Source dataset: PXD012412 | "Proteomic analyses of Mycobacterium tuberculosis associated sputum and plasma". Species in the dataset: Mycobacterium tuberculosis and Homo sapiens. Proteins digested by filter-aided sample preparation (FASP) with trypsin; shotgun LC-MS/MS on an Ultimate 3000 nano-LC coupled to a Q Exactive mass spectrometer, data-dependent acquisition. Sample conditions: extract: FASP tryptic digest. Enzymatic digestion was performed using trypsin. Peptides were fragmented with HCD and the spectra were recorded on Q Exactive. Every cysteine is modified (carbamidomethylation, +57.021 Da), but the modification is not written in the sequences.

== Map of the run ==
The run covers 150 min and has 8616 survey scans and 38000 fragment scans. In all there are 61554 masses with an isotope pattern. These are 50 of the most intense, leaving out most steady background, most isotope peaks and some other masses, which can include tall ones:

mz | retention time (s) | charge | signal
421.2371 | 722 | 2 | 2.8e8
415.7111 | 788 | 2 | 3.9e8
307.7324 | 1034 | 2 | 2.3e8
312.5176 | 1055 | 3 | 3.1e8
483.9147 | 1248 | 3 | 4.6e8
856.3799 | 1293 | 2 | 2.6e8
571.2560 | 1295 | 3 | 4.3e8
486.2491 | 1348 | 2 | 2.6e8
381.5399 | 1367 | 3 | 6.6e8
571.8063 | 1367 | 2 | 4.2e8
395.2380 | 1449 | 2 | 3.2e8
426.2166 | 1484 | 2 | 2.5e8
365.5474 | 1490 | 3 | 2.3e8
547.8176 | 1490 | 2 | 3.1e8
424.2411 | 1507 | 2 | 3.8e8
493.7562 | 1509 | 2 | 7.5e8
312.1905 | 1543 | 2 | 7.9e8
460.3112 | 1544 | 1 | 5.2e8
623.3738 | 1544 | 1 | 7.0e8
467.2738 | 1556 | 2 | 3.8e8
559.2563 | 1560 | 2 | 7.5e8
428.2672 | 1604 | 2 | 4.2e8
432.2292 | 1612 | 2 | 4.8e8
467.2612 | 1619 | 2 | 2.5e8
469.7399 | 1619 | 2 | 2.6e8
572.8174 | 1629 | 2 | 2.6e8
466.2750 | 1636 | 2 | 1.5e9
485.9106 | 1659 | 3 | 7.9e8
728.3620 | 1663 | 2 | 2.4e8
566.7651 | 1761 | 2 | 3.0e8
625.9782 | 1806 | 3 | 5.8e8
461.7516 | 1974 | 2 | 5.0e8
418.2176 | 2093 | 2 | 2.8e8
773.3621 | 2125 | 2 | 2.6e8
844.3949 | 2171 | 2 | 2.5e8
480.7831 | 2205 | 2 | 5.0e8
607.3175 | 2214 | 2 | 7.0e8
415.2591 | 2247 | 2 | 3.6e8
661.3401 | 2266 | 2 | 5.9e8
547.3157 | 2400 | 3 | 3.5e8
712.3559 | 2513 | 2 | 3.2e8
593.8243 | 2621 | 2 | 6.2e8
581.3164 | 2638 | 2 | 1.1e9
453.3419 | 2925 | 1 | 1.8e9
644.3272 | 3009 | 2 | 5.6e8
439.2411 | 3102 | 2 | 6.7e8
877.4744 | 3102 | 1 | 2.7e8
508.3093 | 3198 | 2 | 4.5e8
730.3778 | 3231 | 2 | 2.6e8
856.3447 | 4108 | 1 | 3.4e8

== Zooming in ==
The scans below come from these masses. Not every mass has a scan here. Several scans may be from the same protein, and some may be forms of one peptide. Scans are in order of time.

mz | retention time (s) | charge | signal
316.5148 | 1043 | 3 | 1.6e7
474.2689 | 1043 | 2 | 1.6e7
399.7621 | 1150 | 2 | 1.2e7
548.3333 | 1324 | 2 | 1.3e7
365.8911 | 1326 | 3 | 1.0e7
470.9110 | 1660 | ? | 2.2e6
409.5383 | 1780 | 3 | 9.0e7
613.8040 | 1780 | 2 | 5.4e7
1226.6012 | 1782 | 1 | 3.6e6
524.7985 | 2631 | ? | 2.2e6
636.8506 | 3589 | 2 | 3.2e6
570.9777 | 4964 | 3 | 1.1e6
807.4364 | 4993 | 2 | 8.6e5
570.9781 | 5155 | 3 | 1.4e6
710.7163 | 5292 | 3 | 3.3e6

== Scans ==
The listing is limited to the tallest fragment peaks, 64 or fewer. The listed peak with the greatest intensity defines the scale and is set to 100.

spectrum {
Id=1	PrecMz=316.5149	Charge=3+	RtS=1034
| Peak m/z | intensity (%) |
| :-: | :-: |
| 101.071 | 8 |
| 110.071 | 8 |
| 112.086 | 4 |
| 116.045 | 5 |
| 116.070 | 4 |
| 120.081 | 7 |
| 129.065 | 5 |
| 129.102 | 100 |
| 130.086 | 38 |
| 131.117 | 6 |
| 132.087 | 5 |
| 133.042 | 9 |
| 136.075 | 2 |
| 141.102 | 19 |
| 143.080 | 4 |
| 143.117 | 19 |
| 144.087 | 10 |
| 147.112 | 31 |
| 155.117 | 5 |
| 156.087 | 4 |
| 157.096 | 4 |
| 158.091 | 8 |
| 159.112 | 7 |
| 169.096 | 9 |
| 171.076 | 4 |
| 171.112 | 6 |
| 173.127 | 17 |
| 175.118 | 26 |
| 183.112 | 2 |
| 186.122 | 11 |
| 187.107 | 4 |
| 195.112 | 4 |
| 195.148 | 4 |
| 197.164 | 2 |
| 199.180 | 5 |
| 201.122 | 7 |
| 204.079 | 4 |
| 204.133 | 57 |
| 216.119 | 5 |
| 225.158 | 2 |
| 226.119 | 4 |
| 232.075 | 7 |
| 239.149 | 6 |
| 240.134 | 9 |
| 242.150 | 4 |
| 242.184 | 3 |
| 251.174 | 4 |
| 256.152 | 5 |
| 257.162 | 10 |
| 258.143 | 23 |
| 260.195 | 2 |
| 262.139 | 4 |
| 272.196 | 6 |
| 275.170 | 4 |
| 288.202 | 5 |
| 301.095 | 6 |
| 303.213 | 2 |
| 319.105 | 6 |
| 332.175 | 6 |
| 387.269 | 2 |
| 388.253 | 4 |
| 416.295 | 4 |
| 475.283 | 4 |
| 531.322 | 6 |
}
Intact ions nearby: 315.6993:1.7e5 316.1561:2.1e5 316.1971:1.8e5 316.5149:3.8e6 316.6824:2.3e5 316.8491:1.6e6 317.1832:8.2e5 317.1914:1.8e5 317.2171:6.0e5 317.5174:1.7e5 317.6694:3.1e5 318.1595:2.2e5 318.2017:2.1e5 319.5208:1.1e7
Peptide candidates: {"LKCASLQK": 0.99}
What each peak is: y1+ 147.11, y2+ 275.17, y3+ 388.25, y4+ 475.28, b2+ 242.18, y1-H2O+ 129.10, y1-NH3+ 130.09, y2-NH3+ 258.14, b2-NH3+ 225.16, Imm-Q 101.07, Imm-C(cam) 133.04

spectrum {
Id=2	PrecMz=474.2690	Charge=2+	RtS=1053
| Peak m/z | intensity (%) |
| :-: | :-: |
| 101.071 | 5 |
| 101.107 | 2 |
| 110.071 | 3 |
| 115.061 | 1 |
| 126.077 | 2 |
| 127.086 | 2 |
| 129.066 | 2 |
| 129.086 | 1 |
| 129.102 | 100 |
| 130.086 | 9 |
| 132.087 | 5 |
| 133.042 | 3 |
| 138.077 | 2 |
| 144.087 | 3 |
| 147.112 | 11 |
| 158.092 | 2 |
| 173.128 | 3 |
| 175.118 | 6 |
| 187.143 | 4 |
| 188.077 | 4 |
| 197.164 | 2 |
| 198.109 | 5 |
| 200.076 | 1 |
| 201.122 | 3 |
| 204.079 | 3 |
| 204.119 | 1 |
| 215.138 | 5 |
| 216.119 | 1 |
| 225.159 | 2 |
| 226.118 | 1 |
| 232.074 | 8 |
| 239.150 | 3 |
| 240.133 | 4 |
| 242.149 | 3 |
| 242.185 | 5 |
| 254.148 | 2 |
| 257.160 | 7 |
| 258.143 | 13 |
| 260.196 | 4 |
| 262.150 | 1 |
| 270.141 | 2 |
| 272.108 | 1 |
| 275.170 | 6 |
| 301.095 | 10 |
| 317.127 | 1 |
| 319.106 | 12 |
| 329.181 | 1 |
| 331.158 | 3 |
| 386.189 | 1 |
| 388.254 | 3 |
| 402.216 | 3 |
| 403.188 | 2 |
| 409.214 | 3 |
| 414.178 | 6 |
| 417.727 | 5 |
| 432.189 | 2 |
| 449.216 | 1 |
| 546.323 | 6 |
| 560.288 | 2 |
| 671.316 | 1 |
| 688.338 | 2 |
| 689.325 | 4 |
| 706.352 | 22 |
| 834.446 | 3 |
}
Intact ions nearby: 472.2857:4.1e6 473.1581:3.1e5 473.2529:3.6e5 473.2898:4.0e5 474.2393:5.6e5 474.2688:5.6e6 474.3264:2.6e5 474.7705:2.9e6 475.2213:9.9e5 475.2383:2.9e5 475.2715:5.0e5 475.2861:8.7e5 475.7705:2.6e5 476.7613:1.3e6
Same neutral mass as scan 1, in a different charge state and at about the same time. Recurring here: that scan's b2+, y1+, y2+ and y3+.
Peptide candidates: {"LKCASLQK": 0.99}
What each peak is: y1+ 147.11, y2+ 275.17, y3+ 388.25, y5+ 546.32, y6+ 706.35, y7+ 834.45, y7++ 417.73, b2+ 242.19, b3+ 402.22, b5+ 560.29, y1-H2O+ 129.10, y1-NH3+ 130.09, y2-H2O+ 257.16, y2-NH3+ 258.14, y6-H2O+ 688.34, y6-NH3+ 689.33, y7-NH3++ 409.21, b2-NH3+ 225.16, internal-CAS-H2O 301.10, internal-CAS 319.11, internal-SLQ 329.18, internal-CASL 432.19, Imm-Q 101.07, Imm-K 101.11, Imm-C(cam) 133.04

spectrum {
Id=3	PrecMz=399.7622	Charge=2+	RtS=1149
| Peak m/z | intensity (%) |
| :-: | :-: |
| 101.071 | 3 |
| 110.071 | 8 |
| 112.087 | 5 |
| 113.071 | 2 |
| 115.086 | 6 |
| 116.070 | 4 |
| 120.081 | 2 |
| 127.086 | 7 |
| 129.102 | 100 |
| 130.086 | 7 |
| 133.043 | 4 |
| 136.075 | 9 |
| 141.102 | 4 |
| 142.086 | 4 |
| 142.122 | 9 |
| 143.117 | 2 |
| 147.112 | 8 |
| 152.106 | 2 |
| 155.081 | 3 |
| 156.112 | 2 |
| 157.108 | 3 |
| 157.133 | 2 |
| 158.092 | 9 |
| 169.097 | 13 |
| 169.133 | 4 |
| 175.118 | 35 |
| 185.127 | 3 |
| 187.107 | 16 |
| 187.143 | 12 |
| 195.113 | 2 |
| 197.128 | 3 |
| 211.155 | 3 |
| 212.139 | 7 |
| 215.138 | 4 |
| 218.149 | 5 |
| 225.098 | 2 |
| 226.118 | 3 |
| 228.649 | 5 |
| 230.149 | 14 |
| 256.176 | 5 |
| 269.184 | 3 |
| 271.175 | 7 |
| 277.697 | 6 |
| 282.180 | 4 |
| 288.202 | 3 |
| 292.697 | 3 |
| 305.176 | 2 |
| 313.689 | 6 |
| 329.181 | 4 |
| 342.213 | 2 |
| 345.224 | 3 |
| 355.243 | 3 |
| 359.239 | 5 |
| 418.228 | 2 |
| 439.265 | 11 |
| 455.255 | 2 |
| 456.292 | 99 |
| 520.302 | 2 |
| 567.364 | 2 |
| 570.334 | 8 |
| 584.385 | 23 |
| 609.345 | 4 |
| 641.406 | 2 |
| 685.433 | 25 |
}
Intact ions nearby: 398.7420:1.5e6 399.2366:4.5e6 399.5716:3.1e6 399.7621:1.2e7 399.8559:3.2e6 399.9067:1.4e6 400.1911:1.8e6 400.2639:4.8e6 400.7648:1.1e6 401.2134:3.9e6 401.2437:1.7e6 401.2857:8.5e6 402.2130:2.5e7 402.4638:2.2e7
Peptide candidates: {"ITKPAIR": 0.99}
What each peak is: y1+ 175.12, y2+ 288.20, y3+ 359.24, y4+ 456.29, y4++ 228.65, y5+ 584.39, y5++ 292.70, y6+ 685.43, b2+ 215.14, y1-H2O+ 157.11, y1-NH3+ 158.09, y2-NH3+ 271.18, y3-NH3+ 342.21, y4-NH3+ 439.27, y5-NH3+ 567.36, b2-H2O+ 197.13, a2+ 187.14, internal-PA-CO 141.10, internal-AI-CO 157.13, internal-PA 169.10, internal-AI 185.13, internal-TK-H2O 212.14, internal-TK 230.15, internal-PAI 282.18, Imm-R-NH3 112.09

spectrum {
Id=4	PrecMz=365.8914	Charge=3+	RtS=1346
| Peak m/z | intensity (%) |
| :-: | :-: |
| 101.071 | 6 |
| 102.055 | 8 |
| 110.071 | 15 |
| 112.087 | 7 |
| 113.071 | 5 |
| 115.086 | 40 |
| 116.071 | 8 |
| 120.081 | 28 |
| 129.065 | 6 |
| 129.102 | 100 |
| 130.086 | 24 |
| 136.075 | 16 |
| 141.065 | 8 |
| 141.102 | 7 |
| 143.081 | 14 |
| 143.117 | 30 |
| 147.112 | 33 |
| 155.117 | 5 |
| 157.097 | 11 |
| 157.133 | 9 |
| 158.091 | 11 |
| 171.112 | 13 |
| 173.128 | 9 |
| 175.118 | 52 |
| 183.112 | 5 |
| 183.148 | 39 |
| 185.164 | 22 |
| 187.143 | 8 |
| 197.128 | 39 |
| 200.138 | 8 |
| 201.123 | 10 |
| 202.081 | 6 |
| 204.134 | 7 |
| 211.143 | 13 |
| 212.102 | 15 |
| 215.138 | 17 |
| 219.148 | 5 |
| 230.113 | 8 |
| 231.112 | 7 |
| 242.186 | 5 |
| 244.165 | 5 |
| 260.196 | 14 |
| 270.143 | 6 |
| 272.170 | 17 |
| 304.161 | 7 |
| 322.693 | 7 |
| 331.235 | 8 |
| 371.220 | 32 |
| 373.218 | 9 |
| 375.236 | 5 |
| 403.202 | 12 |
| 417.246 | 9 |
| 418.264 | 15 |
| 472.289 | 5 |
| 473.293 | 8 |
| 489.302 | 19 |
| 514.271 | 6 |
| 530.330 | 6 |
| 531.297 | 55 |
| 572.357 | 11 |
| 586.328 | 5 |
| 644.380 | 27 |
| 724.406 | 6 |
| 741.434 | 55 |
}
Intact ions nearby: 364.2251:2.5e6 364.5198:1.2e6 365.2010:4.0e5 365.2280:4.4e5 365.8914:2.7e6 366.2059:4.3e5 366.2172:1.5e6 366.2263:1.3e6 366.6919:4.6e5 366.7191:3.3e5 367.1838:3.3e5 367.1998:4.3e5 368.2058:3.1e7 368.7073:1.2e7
Peptide candidates: {"AAVIPIKNNR": 0.99}
What each peak is: y1+ 175.12, y3+ 403.20, y4+ 531.30, y5+ 644.38, y5++ 322.69, y6+ 741.43, y6++ 371.22, b2+ 143.08, y1-NH3+ 158.09, y4-NH3+ 514.27, y6-NH3+ 724.41, a2+ 115.09, Imm-R-NH3 112.09

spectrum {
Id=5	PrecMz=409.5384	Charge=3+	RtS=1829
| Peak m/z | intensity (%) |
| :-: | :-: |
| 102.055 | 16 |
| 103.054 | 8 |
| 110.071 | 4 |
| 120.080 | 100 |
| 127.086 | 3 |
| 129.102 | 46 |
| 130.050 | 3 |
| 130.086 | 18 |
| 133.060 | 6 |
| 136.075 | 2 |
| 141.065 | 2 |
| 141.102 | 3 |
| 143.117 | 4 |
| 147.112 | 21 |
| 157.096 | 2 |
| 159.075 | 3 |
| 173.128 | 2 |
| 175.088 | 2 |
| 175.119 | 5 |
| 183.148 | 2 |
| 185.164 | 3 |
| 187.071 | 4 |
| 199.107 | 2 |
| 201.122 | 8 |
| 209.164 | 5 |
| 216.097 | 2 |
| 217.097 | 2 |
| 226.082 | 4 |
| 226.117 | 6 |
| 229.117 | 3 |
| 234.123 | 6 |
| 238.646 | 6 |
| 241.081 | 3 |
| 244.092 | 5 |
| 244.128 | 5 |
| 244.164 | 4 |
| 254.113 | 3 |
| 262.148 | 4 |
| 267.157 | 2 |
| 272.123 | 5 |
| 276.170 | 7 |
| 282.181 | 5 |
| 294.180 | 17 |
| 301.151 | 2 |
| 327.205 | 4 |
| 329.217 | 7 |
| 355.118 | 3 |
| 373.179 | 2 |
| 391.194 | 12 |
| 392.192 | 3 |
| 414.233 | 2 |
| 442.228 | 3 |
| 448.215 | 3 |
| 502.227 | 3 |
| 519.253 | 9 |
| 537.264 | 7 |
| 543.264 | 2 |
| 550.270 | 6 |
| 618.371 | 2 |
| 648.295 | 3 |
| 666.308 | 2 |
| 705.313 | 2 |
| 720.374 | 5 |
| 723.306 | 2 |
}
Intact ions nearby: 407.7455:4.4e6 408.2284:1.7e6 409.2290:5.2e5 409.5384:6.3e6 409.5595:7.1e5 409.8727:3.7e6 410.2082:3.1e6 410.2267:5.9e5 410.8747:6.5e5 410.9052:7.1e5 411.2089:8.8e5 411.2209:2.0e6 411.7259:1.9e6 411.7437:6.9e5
Peptide candidates: {"FKDLGEENFK": 0.99}
What each peak is: y1+ 147.11, y2+ 294.18, y4+ 537.26, y5+ 666.31, b2+ 276.17, b3+ 391.19, y1-H2O+ 129.10, y1-NH3+ 130.09, y4-H2O+ 519.25, y5-H2O+ 648.30, y6-H2O+ 705.31, b4-NH3++ 244.13, internal-GE-CO 159.08, internal-GE 187.07, internal-DL-CO 201.12, internal-EN-CO 216.10, internal-EN-H2O 226.08, internal-DL 229.12, internal-EN 244.09, internal-KDLG 414.23, Imm-E 102.06, Imm-F 120.08

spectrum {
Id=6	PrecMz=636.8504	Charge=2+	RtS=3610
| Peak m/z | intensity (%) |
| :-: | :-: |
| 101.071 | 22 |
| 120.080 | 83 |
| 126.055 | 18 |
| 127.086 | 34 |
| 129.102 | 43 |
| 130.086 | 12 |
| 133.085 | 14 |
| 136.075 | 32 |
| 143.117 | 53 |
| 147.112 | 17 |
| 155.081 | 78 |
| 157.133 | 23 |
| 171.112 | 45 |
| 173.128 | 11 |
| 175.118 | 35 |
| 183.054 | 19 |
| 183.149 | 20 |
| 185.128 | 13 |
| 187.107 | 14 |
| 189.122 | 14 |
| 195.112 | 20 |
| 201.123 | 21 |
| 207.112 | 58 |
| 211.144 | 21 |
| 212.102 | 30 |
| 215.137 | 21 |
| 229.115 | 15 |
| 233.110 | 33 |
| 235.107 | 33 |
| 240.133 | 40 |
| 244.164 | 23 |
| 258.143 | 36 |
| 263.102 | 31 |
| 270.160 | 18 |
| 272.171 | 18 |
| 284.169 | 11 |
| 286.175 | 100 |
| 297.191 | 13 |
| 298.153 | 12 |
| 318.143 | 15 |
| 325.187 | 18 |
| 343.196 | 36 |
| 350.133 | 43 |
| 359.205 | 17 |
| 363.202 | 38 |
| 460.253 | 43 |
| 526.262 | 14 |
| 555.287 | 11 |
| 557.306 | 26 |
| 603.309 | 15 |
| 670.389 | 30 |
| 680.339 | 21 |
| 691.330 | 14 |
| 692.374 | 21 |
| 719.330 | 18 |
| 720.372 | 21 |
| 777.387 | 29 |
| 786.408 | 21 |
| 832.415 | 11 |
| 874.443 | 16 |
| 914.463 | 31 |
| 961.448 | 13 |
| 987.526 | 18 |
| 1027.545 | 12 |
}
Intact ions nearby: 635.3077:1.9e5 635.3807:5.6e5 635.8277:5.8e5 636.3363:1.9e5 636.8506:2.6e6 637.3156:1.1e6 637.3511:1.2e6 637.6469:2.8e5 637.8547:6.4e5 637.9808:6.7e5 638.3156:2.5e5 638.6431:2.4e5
Peptide candidates: {"IPPPPPAPYGPGI": 0.85}
What each peak is: y2+ 189.12, y3+ 286.18, y4+ 343.20, y6+ 603.31, b2+ 211.14, b7+ 670.39, b10+ 987.53, y2-H2O+ 171.11, y4-H2O+ 325.19, a2+ 183.15, Imm-Y 136.08

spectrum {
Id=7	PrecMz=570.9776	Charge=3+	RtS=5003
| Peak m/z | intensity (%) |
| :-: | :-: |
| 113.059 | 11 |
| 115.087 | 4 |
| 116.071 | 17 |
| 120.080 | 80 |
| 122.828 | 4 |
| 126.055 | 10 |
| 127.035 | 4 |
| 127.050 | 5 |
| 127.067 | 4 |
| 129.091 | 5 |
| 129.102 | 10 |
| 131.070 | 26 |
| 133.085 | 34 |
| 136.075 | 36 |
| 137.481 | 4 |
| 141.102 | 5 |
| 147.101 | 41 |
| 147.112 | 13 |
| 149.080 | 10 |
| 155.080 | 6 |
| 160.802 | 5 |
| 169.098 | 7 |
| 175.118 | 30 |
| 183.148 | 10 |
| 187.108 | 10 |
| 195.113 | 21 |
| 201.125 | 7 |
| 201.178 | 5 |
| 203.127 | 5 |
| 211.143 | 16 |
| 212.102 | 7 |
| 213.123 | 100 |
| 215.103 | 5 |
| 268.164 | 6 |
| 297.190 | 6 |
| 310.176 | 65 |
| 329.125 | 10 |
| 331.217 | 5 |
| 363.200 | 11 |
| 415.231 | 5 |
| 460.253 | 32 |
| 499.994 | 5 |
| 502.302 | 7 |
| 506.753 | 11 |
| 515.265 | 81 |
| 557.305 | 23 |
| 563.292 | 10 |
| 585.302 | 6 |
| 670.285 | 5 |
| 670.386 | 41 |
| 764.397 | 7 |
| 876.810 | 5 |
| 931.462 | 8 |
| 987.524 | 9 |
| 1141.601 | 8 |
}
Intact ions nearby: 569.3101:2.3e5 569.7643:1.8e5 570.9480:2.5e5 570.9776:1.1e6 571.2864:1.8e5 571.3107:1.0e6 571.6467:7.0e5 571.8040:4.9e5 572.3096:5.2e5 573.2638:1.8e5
Compared with scan 6, this peptide measures about 438.22 Da heavier. The peaks in common include scan 6's b2+, b7+ and b10+.
Peptide candidates: {"IPPPPPAPYGPGIFPPP": 0.99}
What each peak is: y1+ 116.07, y2+ 213.12, y3+ 310.18, b2+ 211.14, b5+ 502.30, b7+ 670.39, b10+ 987.52, b12+ 1141.60, y2-H2O+ 195.11, a2+ 183.15, internal-PA-CO 141.10, internal-GP 155.08, internal-PA 169.10, internal-GPG 212.10, internal-PGI 268.16, internal-PPPA 363.20, internal-PGIF 415.23, internal-PPPPA 460.25, internal-PPPPPA 557.31, internal-PYGPGI 585.30, Imm-F 120.08, Imm-Y 136.08

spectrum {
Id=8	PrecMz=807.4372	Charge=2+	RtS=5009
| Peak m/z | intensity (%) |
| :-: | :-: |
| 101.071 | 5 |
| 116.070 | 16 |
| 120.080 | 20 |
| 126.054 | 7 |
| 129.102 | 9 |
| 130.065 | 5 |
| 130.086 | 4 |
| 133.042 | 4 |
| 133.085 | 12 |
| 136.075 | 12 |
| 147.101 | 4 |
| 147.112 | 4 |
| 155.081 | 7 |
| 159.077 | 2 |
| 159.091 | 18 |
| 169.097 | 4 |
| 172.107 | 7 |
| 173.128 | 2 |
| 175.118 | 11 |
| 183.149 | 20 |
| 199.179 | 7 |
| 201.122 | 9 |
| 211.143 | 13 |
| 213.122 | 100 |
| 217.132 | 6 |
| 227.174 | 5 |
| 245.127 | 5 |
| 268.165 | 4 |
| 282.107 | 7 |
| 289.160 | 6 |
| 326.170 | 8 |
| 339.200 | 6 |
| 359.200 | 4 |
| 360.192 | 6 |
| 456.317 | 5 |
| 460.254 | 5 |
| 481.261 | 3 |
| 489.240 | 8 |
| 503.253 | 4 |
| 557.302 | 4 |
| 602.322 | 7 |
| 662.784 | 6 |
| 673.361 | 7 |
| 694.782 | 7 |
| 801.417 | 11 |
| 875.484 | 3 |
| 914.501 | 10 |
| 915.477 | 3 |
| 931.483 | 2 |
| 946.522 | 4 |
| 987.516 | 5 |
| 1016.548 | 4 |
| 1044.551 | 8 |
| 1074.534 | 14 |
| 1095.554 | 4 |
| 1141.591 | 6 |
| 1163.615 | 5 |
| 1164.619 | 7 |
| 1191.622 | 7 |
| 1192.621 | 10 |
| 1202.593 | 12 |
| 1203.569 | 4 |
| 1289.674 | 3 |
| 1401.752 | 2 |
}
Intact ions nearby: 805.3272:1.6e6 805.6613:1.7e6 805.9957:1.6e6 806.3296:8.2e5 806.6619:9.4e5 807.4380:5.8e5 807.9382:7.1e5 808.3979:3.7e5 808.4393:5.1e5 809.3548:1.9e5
Against scan 7, this peptide measures about 97.05 Da lighter. Recurring here: that scan's b2+, b10+, b12+, y1+ and y2+.
Peptide candidates: {"IPPPPPAPYGPGIFPP": 0.80}
What each peak is: y1+ 116.07, y2+ 213.12, y3+ 360.19, b2+ 211.14, b10+ 987.52, b12+ 1141.59, b14+ 1401.75, a2+ 183.15, internal-PGI 268.17, internal-PPPPA 460.25, internal-PPPPPA 557.30, Imm-F 120.08, Imm-Y 136.08

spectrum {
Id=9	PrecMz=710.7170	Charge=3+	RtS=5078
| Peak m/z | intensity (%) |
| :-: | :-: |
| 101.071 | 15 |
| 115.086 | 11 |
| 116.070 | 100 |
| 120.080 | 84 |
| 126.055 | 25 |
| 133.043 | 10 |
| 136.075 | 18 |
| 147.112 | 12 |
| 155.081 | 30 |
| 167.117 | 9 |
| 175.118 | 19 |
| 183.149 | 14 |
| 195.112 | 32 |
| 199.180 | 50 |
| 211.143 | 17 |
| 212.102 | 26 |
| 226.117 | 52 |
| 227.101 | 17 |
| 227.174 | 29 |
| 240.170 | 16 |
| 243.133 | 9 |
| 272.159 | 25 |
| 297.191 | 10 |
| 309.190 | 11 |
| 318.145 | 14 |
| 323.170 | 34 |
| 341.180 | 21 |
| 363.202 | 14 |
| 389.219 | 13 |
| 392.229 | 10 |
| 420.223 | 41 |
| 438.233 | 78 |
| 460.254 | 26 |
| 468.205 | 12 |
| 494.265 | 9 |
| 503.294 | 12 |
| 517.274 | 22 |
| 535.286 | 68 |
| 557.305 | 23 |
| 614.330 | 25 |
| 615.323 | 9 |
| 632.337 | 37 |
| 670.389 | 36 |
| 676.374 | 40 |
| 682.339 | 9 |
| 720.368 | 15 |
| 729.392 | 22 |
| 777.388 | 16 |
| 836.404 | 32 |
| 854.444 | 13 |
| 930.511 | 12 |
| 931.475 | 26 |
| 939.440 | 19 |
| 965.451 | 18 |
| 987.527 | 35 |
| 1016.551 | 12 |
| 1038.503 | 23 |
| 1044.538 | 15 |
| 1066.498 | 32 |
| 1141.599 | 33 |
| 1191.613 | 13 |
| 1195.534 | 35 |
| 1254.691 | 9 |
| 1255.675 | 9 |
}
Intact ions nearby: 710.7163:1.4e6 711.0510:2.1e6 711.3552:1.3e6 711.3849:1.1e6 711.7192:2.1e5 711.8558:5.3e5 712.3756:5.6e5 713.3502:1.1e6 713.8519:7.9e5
Compared with scan 7, this peptide measures about 419.22 Da heavier. Recurring here: scan 7's b2+, b7+, b10+, b12+ and y1+. Moved by the same mass: that scan's y2+ to 632.34 (y6+ here), y3+ to 729.39 (y7+ here).
Peptide candidates: {"IPPPPPAPYGPGIFPPPPPQP": 0.99}
What each peak is: y1+ 116.07, y3+ 341.18, y4+ 438.23, y5+ 535.29, y6+ 632.34, y7+ 729.39, b2+ 211.14, b7+ 670.39, b9+ 930.51, b10+ 987.53, b12+ 1141.60, b13+ 1254.69, y2-H2O+ 226.12, y2-NH3+ 227.10, y3-H2O+ 323.17, y4-H2O+ 420.22, a2+ 183.15, internal-GPG 212.10, internal-PYG 318.15, internal-PPPA 363.20, internal-PPPP 389.22, internal-PPPPA 460.25, internal-PPPPQ 517.27, internal-PPPPPA 557.31, internal-PPPPPQ 614.33, Imm-Q 101.07, Imm-F 120.08, Imm-Y 136.08

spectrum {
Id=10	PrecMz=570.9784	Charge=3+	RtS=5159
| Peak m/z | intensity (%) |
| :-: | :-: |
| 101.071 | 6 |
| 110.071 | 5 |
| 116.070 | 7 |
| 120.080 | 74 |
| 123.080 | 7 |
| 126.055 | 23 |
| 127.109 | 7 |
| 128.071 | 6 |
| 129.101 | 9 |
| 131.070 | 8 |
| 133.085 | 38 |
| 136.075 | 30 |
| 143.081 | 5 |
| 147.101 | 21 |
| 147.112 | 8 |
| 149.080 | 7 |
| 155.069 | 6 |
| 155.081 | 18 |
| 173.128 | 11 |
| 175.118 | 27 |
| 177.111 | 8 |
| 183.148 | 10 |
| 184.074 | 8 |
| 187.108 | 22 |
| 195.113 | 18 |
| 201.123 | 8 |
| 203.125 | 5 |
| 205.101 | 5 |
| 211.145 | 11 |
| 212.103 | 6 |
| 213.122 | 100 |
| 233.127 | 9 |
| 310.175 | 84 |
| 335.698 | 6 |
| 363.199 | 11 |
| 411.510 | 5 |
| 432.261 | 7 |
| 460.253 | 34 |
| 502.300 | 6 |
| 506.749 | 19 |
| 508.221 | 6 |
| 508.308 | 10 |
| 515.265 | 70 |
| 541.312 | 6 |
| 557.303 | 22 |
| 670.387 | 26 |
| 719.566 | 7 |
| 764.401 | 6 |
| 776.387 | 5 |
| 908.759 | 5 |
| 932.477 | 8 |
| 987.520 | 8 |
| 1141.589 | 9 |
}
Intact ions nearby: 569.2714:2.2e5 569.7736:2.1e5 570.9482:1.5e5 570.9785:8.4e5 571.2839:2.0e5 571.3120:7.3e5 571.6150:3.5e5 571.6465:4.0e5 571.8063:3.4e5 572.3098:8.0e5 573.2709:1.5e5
Same precursor as scan 7, but 3 min later. Recurring here: that scan's b2+, b5+, b7+, b10+, b12+, y1+, y2+ and y3+.
Peptide candidates: {"IPPPPPAPYGPGIFPPP": 0.99}
What each peak is: y1+ 116.07, y2+ 213.12, y3+ 310.18, b2+ 211.15, b5+ 502.30, b7+ 670.39, b10+ 987.52, b12+ 1141.59, y2-H2O+ 195.11, a2+ 183.15, internal-GP 155.08, internal-GPG 212.10, internal-PPPA 363.20, internal-PPPPA 460.25, internal-PPPPPA 557.30, Imm-F 120.08, Imm-Y 136.08

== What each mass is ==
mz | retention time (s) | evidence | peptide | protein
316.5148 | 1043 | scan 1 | LKCASLQK | ALB
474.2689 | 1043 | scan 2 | LKCASLQK | ALB
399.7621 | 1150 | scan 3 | ITKPAIR | H4C1
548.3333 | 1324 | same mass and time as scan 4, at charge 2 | AAVIPIKNNR | PIP
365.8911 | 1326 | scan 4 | AAVIPIKNNR | PIP
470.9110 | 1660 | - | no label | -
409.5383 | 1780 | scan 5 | FKDLGEENFK | ALB
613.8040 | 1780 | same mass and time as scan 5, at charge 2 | FKDLGEENFK | ALB
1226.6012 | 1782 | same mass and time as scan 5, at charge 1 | FKDLGEENFK | ALB
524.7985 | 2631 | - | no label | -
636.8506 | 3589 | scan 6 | IPPPPPAPYGPGI | SMR3B
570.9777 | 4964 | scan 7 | IPPPPPAPYGPGIFPPP | SMR3B
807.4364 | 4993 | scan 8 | IPPPPPAPYGPGIFPP (uncertain) | SMR3B, if the peptide is right
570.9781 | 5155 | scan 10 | IPPPPPAPYGPGIFPPP | SMR3B
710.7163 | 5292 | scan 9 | IPPPPPAPYGPGIFPPPPPQP | SMR3B

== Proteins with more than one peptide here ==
- Scans 1, 2 and 5: 2 peptides of Albumin (ALB, P02768). These scans cover residues 35-44 and 222-229 of its 609 residues.
- Scans 6, 7, 9 and 10: 3 peptides of Submaxillary gland androgen-regulated protein 3B (SMR3B, P02814). These scans cover residues 59-79 of its 79 residues. Scan 8 may belong here too.